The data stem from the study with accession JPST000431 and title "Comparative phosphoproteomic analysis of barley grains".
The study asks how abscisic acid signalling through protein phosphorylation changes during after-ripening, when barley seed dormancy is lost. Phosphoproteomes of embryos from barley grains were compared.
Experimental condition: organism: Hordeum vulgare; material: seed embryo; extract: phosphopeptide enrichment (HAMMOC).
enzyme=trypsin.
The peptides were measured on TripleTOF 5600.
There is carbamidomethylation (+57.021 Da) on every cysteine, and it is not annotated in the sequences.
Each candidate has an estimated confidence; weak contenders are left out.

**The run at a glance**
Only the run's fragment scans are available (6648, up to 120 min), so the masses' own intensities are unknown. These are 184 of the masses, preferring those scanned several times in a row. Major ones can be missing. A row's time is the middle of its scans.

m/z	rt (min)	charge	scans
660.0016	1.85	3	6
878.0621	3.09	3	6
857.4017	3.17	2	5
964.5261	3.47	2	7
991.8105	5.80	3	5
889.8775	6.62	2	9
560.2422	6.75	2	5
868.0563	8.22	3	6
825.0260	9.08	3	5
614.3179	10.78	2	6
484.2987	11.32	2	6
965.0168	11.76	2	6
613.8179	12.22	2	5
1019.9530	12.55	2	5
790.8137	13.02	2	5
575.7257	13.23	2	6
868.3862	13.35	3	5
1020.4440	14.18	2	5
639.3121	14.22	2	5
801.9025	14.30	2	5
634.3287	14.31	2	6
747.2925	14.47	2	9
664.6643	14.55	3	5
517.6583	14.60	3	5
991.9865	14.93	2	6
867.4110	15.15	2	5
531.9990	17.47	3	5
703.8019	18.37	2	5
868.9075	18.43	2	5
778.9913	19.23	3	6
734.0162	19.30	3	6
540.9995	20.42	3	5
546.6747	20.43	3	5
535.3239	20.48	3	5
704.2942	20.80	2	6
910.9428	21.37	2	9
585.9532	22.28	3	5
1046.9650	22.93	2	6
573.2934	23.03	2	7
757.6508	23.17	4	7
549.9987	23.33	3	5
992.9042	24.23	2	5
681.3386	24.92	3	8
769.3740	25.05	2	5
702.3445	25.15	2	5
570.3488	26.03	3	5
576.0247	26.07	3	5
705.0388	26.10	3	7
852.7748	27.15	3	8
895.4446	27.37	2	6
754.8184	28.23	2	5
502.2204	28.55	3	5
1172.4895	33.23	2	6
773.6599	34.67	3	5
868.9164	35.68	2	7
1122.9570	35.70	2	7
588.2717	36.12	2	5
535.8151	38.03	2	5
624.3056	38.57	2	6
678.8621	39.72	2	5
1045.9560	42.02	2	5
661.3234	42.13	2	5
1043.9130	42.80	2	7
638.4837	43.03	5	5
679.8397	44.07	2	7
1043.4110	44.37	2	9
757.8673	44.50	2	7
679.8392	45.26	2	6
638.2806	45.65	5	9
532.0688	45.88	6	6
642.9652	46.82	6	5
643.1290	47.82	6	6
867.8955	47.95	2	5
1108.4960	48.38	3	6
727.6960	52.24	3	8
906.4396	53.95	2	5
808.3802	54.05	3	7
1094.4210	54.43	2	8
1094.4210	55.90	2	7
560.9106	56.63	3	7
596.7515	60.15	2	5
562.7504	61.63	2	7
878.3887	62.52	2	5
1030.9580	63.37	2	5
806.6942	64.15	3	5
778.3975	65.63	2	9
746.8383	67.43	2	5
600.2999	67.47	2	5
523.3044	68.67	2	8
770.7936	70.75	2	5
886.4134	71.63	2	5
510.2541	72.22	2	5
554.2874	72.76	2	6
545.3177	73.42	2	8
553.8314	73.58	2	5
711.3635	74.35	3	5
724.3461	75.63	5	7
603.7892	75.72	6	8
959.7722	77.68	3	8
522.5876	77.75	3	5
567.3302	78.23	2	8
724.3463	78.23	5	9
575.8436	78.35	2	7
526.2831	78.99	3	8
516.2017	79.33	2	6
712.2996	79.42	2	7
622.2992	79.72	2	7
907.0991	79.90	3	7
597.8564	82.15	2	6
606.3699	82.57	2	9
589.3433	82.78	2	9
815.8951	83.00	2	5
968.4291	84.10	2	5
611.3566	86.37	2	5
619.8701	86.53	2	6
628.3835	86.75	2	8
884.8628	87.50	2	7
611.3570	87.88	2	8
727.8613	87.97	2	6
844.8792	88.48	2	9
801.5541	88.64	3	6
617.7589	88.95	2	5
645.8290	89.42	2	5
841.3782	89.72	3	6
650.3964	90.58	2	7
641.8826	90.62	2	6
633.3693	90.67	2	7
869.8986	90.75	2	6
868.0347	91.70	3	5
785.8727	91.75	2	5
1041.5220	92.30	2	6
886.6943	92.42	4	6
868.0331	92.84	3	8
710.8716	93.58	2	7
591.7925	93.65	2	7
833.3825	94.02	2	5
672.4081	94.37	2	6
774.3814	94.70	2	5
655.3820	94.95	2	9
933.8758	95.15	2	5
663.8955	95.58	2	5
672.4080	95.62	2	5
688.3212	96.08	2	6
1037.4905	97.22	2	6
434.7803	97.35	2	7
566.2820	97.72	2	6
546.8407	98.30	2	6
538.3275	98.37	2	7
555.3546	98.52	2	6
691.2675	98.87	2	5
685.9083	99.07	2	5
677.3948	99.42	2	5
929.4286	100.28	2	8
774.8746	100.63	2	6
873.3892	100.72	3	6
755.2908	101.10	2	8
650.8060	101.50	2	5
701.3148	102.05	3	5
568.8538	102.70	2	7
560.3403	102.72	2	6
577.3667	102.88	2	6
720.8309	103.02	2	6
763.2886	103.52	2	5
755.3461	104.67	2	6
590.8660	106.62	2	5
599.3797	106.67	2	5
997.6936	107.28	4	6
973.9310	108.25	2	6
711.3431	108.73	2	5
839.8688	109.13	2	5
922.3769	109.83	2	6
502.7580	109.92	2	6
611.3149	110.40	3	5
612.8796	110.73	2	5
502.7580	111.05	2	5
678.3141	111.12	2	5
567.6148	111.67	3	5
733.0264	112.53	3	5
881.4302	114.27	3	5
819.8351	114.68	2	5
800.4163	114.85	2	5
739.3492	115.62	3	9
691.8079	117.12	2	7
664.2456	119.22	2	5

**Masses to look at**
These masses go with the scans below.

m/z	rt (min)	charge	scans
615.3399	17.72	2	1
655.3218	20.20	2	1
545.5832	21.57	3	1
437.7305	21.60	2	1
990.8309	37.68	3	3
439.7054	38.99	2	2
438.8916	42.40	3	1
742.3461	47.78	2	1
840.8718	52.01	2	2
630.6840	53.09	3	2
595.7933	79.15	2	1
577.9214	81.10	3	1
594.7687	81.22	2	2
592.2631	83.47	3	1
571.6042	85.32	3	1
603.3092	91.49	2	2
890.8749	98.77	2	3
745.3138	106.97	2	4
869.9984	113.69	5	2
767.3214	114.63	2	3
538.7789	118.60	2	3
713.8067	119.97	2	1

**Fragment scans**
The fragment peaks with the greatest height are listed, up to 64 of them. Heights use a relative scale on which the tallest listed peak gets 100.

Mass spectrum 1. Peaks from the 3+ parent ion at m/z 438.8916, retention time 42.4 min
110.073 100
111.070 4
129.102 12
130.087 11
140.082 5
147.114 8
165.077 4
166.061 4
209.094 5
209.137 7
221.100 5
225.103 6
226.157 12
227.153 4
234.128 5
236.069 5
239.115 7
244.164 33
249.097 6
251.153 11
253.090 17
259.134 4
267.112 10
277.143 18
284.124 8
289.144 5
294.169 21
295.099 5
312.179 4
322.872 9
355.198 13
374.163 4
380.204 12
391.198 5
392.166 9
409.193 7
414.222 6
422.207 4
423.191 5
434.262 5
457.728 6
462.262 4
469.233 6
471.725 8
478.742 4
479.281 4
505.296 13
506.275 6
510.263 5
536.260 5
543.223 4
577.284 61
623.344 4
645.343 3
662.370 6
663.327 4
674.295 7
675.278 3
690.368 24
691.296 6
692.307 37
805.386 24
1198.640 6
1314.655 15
Peptide call: DHRPADLHEPK, 99%
Matched peaks: 110.073 [H immonium]; 577.284 [b5]; 692.307 [b6]; 244.164 [y2]; 805.386 [b7]; 253.090 [b2]; 1314.655 [precursor]; 355.198 [y3-H2O]; 129.102 [y1-H2O]; 130.087 [y1-NH3]; 392.166 [b3-NH3]; 147.114 [y1]; 284.124 [internal-PAD]; 471.725 [b8(2+)]; 409.193 [b3]; 674.295 [b6-H2O]; 510.263 [y4]; 536.260 [b9(2+)]; 289.144 [b5(2+)]; 312.179 [y5(2+)]; 623.344 [y5]; 675.278 [b6-NH3]

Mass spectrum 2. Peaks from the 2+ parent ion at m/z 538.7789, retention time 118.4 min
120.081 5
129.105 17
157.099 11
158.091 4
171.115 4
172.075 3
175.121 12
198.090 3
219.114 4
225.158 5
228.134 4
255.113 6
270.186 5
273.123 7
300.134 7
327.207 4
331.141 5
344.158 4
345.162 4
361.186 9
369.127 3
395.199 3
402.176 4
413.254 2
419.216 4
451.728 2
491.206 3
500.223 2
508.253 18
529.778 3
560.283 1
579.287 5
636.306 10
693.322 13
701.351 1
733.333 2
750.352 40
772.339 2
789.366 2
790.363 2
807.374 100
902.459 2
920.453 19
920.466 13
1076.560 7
Peptide call: GVLGGGGAFADR, 99%
Matched peaks: 807.374 [y9]; 750.352 [y8]; 920.453 [y10]; 508.253 [y4]; 129.105 [a2]; 693.322 [y7]; 175.121 [y1]; 157.099 [b2]; 636.306 [y6]; 361.186 [y3]; 273.123 [y2-NH3]; 579.287 [y5]; 120.081 [F immonium]; 270.186 [b3]; 228.134 [internal-LGG]; 344.158 [y3-NH3]; 327.207 [b4]; 158.091 [y1-NH3]; 219.114 [internal-AF]; 529.778 [precursor-H2O(2+)]; 902.459 [y10-H2O]; 790.363 [y9-NH3]; 451.728 [y10-H2O(2+)]; 789.366 [y9-H2O]; 733.333 [y8-NH3]

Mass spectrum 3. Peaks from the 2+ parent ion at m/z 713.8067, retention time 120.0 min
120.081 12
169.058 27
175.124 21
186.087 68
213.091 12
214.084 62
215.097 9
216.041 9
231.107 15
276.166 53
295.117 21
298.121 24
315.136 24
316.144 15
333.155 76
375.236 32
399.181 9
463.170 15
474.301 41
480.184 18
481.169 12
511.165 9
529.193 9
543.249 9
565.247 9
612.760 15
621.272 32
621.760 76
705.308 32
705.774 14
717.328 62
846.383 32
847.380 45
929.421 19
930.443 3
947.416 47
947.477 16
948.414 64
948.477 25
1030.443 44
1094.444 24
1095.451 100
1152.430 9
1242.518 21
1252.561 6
Peptide call: GQFM[Oxidation]TEY[Phospho]VVTR, 99%
Matched peaks: 333.155 [b3]; 186.087 [b2]; 717.328 [y5]; 276.166 [y2]; 947.416 [y7]; 474.301 [y4]; 375.236 [y3]; 846.383 [y6]; 621.272 [y9(2+)]; 705.308 [precursor-NH3(2+)]; 169.058 [b2-NH3]; 1094.444 [y8]; 929.421 [y7-H2O]; 480.184 [b4]; 463.170 [b4-NH3]; 612.760 [y9-NH3(2+)]; 120.081 [F immonium]; 216.041 [Y(ph) immonium]

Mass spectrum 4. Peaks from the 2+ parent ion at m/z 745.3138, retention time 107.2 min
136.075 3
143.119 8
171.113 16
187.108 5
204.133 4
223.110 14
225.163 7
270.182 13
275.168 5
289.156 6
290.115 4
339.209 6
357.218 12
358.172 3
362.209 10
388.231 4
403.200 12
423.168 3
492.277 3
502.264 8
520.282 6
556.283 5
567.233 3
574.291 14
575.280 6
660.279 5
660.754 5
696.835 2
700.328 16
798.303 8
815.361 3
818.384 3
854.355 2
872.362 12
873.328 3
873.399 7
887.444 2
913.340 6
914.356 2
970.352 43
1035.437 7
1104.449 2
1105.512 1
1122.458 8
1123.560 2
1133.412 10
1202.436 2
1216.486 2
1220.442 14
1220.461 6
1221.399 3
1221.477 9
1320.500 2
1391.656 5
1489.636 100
Peptide call: GLVSYGDGS[Phospho]PDSAGK, 99%
Matched peaks: 970.352 [y10]; 700.328 [y8-H3PO4]; 171.113 [b2]; 574.291 [y6]; 1220.442 [y12]; 270.182 [b3]; 357.218 [b4]; 872.362 [y10-H3PO4]; 362.209 [y4]; 1133.412 [y11]; 502.264 [b5-H2O]; 1122.458 [y12-H3PO4]; 143.119 [a2]; 798.303 [y8]; 1035.437 [y11-H3PO4]; 520.282 [b5]; 913.340 [y9]; 339.209 [b4-H2O]; 275.168 [y3]; 556.283 [y6-H2O]; 187.108 [y2-NH3]; 204.133 [y2]; 818.384 [b9-H3PO4]; 136.075 [Y immonium]; 815.361 [y9-H3PO4]; 1202.436 [y12-H2O]

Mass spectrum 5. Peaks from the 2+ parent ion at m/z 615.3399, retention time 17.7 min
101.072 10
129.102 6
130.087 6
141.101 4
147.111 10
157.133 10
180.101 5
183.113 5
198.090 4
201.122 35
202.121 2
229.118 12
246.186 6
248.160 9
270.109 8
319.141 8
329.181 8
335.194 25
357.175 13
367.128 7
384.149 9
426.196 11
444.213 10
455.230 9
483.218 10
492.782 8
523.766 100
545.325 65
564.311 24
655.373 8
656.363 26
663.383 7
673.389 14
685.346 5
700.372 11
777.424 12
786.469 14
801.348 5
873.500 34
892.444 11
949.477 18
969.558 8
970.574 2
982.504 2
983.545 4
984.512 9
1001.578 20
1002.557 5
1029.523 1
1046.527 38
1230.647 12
Peptide call: DLQSLQPLSTK, 99%
Matched peaks: 545.325 [y5]; 201.122 [a2]; 873.500 [y8]; 656.363 [y6-NH3]; 335.194 [y3]; 1001.578 [y9]; 786.469 [y7]; 673.389 [y6]; 357.175 [b3]; 229.118 [b2]; 426.196 [b4-H2O]; 147.111 [y1]; 444.213 [b4]; 101.072 [Q immonium]; 248.160 [y2]; 655.373 [y6-H2O]; 329.181 [a3]; 129.102 [y1-H2O]; 130.087 [y1-NH3]; 685.346 [b6]; 983.545 [y9-H2O]; 982.504 [b9]

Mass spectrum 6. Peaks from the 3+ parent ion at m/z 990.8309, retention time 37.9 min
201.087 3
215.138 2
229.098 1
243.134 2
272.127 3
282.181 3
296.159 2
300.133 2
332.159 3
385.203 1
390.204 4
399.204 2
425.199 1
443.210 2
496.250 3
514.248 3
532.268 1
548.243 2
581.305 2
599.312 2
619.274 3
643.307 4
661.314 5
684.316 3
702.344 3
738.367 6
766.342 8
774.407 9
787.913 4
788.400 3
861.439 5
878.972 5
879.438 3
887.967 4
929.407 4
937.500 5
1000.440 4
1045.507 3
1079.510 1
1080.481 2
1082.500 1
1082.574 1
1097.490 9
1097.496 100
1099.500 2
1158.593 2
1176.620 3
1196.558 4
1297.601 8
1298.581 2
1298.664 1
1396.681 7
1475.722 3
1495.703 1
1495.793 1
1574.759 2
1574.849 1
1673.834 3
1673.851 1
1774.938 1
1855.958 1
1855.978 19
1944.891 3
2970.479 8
Peptide call: EIAEAFLSTTINNAVVTVPAYFNDSQR, 99%
Matched peaks: 1097.496 [y9]; 1855.978 [b18-H2O]; 774.407 [b7]; 2970.479 [precursor]; 766.342 [y6]; 1297.601 [y11]; 1396.681 [y12]; 661.314 [b6]; 861.439 [b8]; 929.407 [y7]; 1196.558 [y10]; 643.307 [b6-H2O]; 1000.440 [y8]; 390.204 [y3]; 1176.620 [b11]; 514.248 [b5]; 332.159 [internal-PAY]; 1045.507 [b10-H2O]; 1475.722 [b14]; 619.274 [y5]; 201.087 [internal-AE]; 1158.593 [b11-H2O]; 443.210 [b4]; 1080.481 [y9-NH3]; 243.134 [b2]; 215.138 [a2]; 296.159 [b3-H2O]; 425.199 [b4-H2O]; 385.203 [internal-IAEA]; 1673.851 [b16]; 1774.938 [b17]

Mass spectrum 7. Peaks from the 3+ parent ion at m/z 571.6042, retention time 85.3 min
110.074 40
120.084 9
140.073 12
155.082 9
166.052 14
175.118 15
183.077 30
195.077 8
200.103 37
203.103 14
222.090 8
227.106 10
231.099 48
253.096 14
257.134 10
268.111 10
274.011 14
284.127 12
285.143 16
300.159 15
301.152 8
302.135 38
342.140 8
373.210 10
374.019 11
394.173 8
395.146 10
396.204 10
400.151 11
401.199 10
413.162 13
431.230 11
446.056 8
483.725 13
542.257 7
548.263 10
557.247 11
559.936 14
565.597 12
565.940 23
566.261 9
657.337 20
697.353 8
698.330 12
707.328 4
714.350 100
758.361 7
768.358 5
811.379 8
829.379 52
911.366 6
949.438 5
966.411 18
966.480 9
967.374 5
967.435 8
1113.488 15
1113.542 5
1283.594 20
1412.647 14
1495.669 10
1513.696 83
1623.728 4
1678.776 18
Peptide call: AQTEAVFHDGPQ[Deamidated]QQR, 75% / AQTEAVFHDGPQQQ[Deamidated]R, 10% / AQTEAVFHDGPQQ[Deamidated]QR, 10%
Matched peaks for the first candidate: 714.350 [y6]; 1513.696 [y13]; 829.379 [y7]; 110.074 [H immonium]; 302.135 [internal-TEA]; 200.103 [b2]; 183.077 [b2-NH3]; 565.940 [precursor-NH3(3+)]; 1283.594 [y11]; 657.337 [y5]; 175.118 [y1]; 1113.488 [y9]; 1412.647 [y12]; 413.162 [b4-NH3]; 483.725 [y8(2+)]; 284.127 [b3-NH3]; 565.597 [precursor-H2O(3+)]; 698.330 [y12-NH3(2+)]; 557.247 [y9(2+)]; 431.230 [y3]; 401.199 [internal-TEAV]; 1495.669 [y13-H2O]; 548.263 [y9-H2O(2+)]; 120.084 [F immonium]; 155.082 [internal-GP]; 301.152 [b3]; 811.379 [y7-H2O]; 1623.728 [y14-H2O]

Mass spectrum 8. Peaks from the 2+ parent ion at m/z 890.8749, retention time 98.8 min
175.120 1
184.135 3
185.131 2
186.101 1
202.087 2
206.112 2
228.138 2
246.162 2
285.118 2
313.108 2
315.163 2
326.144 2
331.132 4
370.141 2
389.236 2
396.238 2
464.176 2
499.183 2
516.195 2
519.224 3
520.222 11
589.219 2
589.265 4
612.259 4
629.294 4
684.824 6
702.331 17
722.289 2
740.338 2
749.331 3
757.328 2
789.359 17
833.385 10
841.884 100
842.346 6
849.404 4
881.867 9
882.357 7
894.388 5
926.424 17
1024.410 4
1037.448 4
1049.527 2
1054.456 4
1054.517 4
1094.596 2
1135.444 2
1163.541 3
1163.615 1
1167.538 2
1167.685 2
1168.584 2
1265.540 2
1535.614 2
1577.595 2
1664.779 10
Peptide call: GQESNLQHSLS[Phospho]CNAR, 95%
Matched peaks: 841.884 [precursor-H3PO4(2+)]; 789.359 [y7-H3PO4]; 926.424 [y8-H3PO4]; 702.331 [y6-H3PO4]; 520.222 [y4]; 881.867 [precursor-H2O(2+)]; 882.357 [precursor-NH3(2+)]; 684.824 [y12-H3PO4(2+)]; 629.294 [b6]; 589.265 [y5-H3PO4]; 1024.410 [y8]; 612.259 [b6-NH3]; 1163.541 [b11-H3PO4]; 228.138 [internal-NL]; 740.338 [b7-NH3]; 1135.444 [y9-NH3]; 516.195 [b5]; 246.162 [y2]; 499.183 [b5-NH3]; 1265.540 [y10]; 1535.614 [b13]; 175.120 [y1]

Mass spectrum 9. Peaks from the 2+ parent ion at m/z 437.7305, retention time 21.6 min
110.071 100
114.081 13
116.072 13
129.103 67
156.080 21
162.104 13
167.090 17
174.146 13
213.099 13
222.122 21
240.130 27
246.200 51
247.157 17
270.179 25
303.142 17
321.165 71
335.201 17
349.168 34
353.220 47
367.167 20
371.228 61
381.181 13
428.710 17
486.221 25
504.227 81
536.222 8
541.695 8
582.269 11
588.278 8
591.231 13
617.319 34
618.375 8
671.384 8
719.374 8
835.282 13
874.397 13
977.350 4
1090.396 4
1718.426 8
Peptide call: EKLPGGHH, 90%
Matched peaks: 110.071 [H immonium]; 504.227 [y5]; 371.228 [b3]; 353.220 [b3-H2O]; 617.319 [y6]; 240.130 [b2-H2O]; 719.374 [b7]

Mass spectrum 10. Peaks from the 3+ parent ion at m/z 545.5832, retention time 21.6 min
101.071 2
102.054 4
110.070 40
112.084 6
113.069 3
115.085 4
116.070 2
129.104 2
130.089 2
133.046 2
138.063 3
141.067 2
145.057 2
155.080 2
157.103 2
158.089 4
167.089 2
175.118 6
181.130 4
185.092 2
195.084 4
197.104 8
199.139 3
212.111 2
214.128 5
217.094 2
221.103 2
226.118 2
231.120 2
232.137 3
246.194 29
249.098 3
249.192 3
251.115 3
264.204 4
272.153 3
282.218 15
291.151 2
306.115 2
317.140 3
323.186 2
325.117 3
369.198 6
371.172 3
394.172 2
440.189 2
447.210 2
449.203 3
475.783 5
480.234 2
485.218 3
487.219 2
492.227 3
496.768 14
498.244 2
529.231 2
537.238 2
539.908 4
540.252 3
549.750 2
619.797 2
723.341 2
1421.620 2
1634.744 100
Peptide call: GRHGEGEREEEHGR, 90%
Matched peaks: 110.070 [H immonium]; 197.104 [b2-NH3]; 369.198 [y3]; 175.118 [y1]; 214.128 [b2]; 158.089 [y1-NH3]; 102.054 [E immonium]; 539.908 [precursor-NH3(3+)]; 232.137 [y2]; 498.244 [y4]; 480.234 [y4-H2O]; 1421.620 [y12]; 549.750 [y9(2+)]

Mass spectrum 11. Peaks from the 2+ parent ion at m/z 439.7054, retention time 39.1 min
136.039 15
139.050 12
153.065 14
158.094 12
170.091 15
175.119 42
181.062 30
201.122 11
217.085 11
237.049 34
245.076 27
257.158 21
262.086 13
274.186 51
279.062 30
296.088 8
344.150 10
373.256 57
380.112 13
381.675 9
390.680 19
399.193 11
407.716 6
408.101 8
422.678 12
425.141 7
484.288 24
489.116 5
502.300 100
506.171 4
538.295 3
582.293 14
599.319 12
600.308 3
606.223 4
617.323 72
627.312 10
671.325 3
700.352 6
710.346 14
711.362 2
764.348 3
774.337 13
Peptide call: NM[Oxidation]DEVVR, 99%
Matched peaks: 502.300 [y4]; 617.323 [y5]; 373.256 [y3]; 274.186 [y2]; 175.119 [y1]; 245.076 [internal-DE]; 484.288 [y4-H2O]; 257.158 [y2-NH3]; 262.086 [b2]; 599.319 [y5-H2O]; 158.094 [y1-NH3]; 764.348 [y6]; 600.308 [y5-NH3]

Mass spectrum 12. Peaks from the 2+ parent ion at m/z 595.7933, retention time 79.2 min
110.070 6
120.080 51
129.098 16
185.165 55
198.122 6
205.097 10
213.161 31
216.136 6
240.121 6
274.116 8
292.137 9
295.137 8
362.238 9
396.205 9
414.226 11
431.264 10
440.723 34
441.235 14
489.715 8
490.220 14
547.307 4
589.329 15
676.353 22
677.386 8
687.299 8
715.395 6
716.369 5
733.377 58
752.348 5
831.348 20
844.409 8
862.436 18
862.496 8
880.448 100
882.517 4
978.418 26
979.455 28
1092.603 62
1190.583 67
Peptide call: LVFGSSAS[Phospho]SKK, 70% / LVFGSS[Phospho]ASSKK, 20% / LVFGSSASS[Phospho]KK, 10%
Matched peaks for the first candidate: 880.448 [y9-H3PO4]; 733.377 [y8-H3PO4]; 185.165 [a2]; 120.080 [F immonium]; 440.723 [y9-H3PO4(2+)]; 213.161 [b2]; 978.418 [y9]; 676.353 [y7-H3PO4]; 831.348 [y8]; 589.329 [y6-H3PO4]; 205.097 [internal-FG]; 431.264 [y4-H3PO4]; 362.238 [y3]; 687.299 [y6]; 489.715 [y9(2+)]

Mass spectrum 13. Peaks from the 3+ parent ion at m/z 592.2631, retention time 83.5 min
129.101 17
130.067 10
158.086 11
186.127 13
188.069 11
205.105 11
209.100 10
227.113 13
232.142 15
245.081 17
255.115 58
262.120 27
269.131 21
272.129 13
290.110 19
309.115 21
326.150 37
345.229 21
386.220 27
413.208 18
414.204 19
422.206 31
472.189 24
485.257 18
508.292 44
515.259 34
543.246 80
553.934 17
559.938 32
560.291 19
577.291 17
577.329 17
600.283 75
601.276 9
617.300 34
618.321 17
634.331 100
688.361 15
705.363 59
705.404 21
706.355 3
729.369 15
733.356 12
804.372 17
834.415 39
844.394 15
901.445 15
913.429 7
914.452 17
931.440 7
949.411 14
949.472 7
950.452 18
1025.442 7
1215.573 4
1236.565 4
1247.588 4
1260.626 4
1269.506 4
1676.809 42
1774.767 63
Peptide call: DRAAEGKDEAGS[Phospho]YLGR, 99%
Matched peaks: 634.331 [y6-H3PO4]; 543.246 [b5]; 600.283 [b6]; 705.363 [y7-H3PO4]; 255.115 [b2-NH3]; 508.292 [y4]; 834.415 [y8-H3PO4]; 326.150 [b3-NH3]; 515.259 [a5]; 422.206 [b8(2+)]; 386.220 [a4]; 345.229 [y3]; 414.204 [b4]; 232.142 [y2]; 272.129 [b5(2+)]

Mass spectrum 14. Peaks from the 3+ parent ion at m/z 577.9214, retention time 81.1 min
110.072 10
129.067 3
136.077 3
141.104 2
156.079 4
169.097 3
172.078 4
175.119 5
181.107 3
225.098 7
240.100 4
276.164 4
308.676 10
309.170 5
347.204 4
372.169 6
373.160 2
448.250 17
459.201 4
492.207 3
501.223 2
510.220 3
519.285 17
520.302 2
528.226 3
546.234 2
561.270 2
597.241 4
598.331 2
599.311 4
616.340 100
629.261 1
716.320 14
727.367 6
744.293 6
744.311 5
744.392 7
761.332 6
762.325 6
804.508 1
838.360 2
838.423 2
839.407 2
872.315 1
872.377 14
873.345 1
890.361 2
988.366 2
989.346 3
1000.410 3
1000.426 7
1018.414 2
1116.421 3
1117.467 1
Peptide call: YAHSSS[Phospho]FQQPATATR, 85% / YAHSS[Phospho]SFQQPATATR, 10%
Matched peaks for the first candidate: 616.340 [y6]; 448.250 [y4]; 519.285 [y5]; 308.676 [y6(2+)]; 110.072 [H immonium]; 225.098 [internal-HS]; 744.392 [y7]; 372.169 [b3]; 727.367 [y7-NH3]; 762.325 [b7-H3PO4]; 175.119 [y1]; 459.201 [b4]; 347.204 [y3]; 599.311 [y6-NH3]; 276.164 [y2]; 136.077 [Y immonium]; 1116.421 [b9]; 169.097 [internal-PA]; 528.226 [b5-H2O]; 141.104 [internal-PA-CO]; 988.366 [b8]; 546.234 [b5]; 598.331 [y6-H2O]

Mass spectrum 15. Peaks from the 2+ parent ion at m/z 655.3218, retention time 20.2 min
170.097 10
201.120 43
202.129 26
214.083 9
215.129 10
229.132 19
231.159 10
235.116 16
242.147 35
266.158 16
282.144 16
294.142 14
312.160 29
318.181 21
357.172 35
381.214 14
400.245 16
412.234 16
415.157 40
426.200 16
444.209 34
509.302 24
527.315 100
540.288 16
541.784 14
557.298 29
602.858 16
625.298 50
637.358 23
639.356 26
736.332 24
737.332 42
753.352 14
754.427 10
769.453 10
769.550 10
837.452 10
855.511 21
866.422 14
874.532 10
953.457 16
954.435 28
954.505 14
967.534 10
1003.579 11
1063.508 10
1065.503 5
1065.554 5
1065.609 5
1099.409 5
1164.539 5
Relative to scan 5, the neutral mass is about 79.96 Da heavier. The peaks in common include that scan's b3 and b4. Shifted by that mass: that scan's y3 to 415.157, y5 to 625.298, y6 to 753.352, y7 to 866.422, y8 to 953.457.
Peptide call: DLQSLQPLST[Phospho]K, 60% / DLQSLQPLS[Phospho]TK, 35%
Matched peaks for the first candidate: 527.315 [y5-H3PO4]; 625.298 [y5]; 201.120 [a2]; 415.157 [y3]; 242.147 [internal-LQ]; 357.172 [b3]; 444.209 [b4]; 557.298 [b5]; 736.332 [y6-NH3]; 426.200 [b4-H2O]; 953.457 [y8]; 866.422 [y7]; 753.352 [y6]; 1063.508 [y9-H2O]; 1065.554 [b10-H3PO4]

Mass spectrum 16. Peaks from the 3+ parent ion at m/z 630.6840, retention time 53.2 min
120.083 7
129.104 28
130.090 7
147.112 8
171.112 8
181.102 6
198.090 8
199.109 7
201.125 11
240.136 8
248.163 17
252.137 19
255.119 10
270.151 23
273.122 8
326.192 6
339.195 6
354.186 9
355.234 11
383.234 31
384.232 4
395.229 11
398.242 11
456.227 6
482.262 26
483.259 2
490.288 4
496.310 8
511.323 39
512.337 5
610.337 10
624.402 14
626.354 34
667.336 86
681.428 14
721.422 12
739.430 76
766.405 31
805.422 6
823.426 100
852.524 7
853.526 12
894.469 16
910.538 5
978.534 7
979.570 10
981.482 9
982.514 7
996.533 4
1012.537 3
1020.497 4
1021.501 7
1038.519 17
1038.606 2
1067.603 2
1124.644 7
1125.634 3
Peptide call: DIKPTALIGSAGVGQSFTK, 99%
Matched peaks: 823.426 [y8]; 667.336 [y6]; 739.430 [b7]; 626.354 [b6]; 766.405 [y7]; 482.262 [y4]; 1038.519 [y11]; 248.163 [y2]; 894.469 [y9]; 721.422 [b7-H2O]; 395.229 [y3]; 398.242 [internal-KPTA]; 201.125 [a2]; 355.234 [internal-ALIG]; 981.482 [y10]; 147.112 [y1]; 171.112 [internal-IG]; 496.310 [internal-PTALI]; 852.524 [b8]; 120.083 [F immonium]; 199.109 [internal-PT]; 1021.501 [y11-NH3]; 1124.644 [b12]; 805.422 [y8-H2O]; 1020.497 [y11-H2O]; 1067.603 [b11]

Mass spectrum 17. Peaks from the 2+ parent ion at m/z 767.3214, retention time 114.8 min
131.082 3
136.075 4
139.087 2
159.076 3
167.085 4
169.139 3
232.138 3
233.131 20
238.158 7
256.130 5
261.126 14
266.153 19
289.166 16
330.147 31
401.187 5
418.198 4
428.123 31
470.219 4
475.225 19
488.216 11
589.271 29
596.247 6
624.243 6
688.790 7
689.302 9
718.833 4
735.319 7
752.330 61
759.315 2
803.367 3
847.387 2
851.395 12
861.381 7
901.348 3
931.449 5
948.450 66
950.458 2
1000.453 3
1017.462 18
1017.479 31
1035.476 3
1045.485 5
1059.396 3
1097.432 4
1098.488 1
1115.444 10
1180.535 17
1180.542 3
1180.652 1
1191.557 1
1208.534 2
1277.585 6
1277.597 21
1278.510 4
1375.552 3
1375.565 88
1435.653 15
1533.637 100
Peptide call: SAPYS[Phospho]PVYNGEGGR, 99%
Matched peaks: 1533.637 [precursor]; 1375.565 [y12]; 948.450 [y9]; 752.330 [y7]; 1017.479 [y10-H3PO4]; 428.123 [internal-PYS[Phospho]]; 589.271 [y6]; 1277.597 [y12-H3PO4]; 475.225 [y5]; 1180.535 [y11-H3PO4]; 289.166 [y3]; 851.395 [y8]; 488.216 [b5-H3PO4]; 1115.444 [y10]; 735.319 [y7-NH3]; 624.243 [internal-PYS[Phospho]PV]; 256.130 [b3]; 401.187 [b4-H2O]; 418.198 [y4]; 1278.510 [y11]; 136.075 [Y immonium]; 1097.432 [y10-H2O]; 131.082 [a2]; 159.076 [b2]; 232.138 [y2]; 847.387 [b8-H3PO4]

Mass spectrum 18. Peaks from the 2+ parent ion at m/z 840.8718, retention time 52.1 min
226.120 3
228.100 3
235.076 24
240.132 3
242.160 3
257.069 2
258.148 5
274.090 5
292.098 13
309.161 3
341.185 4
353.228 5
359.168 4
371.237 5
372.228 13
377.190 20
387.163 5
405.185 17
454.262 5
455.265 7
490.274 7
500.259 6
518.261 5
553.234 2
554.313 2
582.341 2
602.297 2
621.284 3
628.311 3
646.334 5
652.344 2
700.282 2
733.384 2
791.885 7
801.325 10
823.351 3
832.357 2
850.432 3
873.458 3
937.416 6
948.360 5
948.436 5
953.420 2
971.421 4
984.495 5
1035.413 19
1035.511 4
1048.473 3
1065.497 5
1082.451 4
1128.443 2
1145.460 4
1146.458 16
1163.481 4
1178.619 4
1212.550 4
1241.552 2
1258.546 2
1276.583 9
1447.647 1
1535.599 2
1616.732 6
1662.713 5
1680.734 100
Peptide call: M[Oxidation]SGLLQSFTM[Oxidation]T[Phospho]PQK, 99%
Matched peaks: 235.076 [b2]; 377.190 [a4]; 1035.413 [y8]; 405.185 [b4]; 1146.458 [y9-NH3]; 292.098 [b3]; 372.228 [y3]; 801.325 [y6]; 1276.583 [y10]; 455.265 [y4-H3PO4]; 490.274 [a5]; 791.885 [precursor-H3PO4(2+)]; 500.259 [b5-H2O]; 258.148 [y2-NH3]; 274.090 [b3-H2O]; 646.334 [b6]; 518.261 [b5]; 387.163 [b4-H2O]; 1065.497 [y9-H3PO4]; 341.185 [b4-CH4SO]; 1145.460 [y9-H2O]; 1163.481 [y9]; 226.120 [internal-PQ]; 628.311 [b6-H2O]; 850.432 [y7-H3PO4]; 228.100 [b3-CH4SO]; 553.234 [y4]; 602.297 [y5-H3PO4]; 700.282 [y5]; 832.357 [precursor-NH3(2+)]; 1258.546 [y10-H2O]

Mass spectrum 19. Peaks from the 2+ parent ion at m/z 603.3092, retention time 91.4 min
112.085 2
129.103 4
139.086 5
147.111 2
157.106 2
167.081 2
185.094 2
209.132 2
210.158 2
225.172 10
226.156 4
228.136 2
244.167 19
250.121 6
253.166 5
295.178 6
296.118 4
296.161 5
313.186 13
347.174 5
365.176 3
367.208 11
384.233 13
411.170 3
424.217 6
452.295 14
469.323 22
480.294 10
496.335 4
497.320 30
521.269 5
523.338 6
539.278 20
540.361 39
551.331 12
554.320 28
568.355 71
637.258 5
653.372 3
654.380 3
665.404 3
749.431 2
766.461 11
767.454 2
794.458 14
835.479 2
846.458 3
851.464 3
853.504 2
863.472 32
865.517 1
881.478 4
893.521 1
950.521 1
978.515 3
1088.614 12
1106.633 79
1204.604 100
Peptide call: none found

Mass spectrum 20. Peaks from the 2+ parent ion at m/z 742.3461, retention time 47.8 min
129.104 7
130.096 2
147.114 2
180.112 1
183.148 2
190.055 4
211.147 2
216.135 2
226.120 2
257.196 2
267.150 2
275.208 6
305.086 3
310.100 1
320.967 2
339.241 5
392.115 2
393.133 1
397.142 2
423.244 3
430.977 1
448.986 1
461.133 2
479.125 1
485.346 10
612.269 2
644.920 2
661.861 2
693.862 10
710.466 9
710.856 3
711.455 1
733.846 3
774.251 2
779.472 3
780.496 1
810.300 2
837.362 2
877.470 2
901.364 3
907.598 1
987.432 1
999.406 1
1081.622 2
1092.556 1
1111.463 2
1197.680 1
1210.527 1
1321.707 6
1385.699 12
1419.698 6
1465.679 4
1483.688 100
Peptide call: [Acetyl]-M[Oxidation]DSSKS[Phospho]PQPLKK, 95%
Matched peaks: 485.346 [y4]; 710.466 [y6]; 129.104 [y1-H2O]; 275.208 [y2]; 339.241 [internal-PLK]; 190.055 [b1]; 779.472 [y7-H3PO4]; 305.086 [b2]; 901.364 [b8-H3PO4]; 733.846 [precursor-NH3(2+)]; 392.115 [b3]; 461.133 [b4-H2O]; 1081.622 [y10-H3PO4]; 147.114 [y1]; 774.251 [b6]; 877.470 [y7]; 907.598 [y8-H3PO4]

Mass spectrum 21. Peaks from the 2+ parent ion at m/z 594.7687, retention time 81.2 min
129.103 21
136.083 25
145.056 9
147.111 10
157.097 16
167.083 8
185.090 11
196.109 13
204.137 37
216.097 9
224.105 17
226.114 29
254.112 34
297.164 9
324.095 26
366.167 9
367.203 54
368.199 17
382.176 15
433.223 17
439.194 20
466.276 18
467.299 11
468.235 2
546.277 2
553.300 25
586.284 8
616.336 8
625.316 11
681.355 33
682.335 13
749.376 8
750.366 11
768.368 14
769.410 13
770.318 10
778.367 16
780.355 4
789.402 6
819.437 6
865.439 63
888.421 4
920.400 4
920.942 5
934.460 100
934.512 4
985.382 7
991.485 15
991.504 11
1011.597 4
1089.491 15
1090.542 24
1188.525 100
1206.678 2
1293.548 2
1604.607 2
Peptide call: VGS[Phospho]PSGASVYGK, 99%
Matched peaks: 1188.525 [precursor]; 934.460 [y10-H3PO4]; 865.439 [y9]; 204.137 [y2]; 681.355 [y7]; 226.114 [b3-H3PO4]; 324.095 [b3]; 553.300 [y5]; 129.103 [a2]; 433.223 [y9(2+)]; 157.097 [b2]; 991.485 [y11-H3PO4]; 185.090 [internal-PS]; 147.111 [y1]; 216.097 [internal-SGA]; 167.083 [internal-PS-H2O]

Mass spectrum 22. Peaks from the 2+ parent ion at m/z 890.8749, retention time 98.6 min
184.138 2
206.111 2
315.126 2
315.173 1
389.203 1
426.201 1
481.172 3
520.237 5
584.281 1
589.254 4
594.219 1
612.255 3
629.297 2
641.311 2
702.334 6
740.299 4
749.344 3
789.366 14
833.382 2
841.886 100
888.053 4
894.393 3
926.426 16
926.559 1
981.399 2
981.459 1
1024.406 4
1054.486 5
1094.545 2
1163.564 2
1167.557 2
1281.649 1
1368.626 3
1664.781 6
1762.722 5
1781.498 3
Peptide call: GQESNLQHSLS[Phospho]CNAR, 99%
Matched peaks: 841.886 [precursor-H3PO4(2+)]; 926.426 [y8-H3PO4]; 789.366 [y7-H3PO4]; 702.334 [y6-H3PO4]; 520.237 [y4]; 1054.486 [y9-H3PO4]; 1024.406 [y8]; 589.254 [y5-H3PO4]; 894.393 [b8]; 1368.626 [y12-H3PO4]; 612.255 [b6-NH3]; 749.344 [y13-H3PO4(2+)]; 641.311 [y11-H3PO4(2+)]; 1163.564 [b11-H3PO4]; 1167.557 [y10-H3PO4]; 315.126 [b3]; 629.297 [b6]; 584.281 [y10-H3PO4(2+)]

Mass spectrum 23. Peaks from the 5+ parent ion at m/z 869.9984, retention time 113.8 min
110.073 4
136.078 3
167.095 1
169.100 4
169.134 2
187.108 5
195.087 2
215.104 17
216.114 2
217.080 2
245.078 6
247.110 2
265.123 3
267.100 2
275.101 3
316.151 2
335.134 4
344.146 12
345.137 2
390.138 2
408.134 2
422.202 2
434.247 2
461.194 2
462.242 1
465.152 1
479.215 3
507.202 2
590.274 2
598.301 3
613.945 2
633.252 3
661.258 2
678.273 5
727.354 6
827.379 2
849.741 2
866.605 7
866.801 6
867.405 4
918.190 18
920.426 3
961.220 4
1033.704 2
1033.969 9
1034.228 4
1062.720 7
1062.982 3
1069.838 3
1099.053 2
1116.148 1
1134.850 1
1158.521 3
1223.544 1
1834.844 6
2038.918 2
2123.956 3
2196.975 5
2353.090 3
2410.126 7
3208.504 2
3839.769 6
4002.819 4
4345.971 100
Peptide call: no confident match

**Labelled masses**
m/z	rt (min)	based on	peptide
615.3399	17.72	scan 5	DLQSLQPLSTK
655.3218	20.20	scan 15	DLQSLQPLST[Phospho]K (site uncertain)
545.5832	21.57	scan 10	GRHGEGEREEEHGR
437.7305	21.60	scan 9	EKLPGGHH
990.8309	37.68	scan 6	EIAEAFLSTTINNAVVTVPAYFNDSQR
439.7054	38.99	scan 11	NM[Oxidation]DEVVR
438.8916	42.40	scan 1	DHRPADLHEPK
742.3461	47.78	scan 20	[Acetyl]-M[Oxidation]DSSKS[Phospho]PQPLKK
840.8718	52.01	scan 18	M[Oxidation]SGLLQSFTM[Oxidation]T[Phospho]PQK
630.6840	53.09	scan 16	DIKPTALIGSAGVGQSFTK
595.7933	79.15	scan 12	LVFGSSAS[Phospho]SKK (site uncertain)
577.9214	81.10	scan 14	YAHSSS[Phospho]FQQPATATR (site uncertain)
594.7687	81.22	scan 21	VGS[Phospho]PSGASVYGK
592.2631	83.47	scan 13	DRAAEGKDEAGS[Phospho]YLGR
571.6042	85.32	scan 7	AQTEAVFHDGPQ[Deamidated]QQR (site uncertain)
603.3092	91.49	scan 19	no label
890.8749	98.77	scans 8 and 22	GQESNLQHSLS[Phospho]CNAR
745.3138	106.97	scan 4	GLVSYGDGS[Phospho]PDSAGK
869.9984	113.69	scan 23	no label
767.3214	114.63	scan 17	SAPYS[Phospho]PVYNGEGGR
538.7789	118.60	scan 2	GVLGGGGAFADR
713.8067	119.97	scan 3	GQFM[Oxidation]TEY[Phospho]VVTR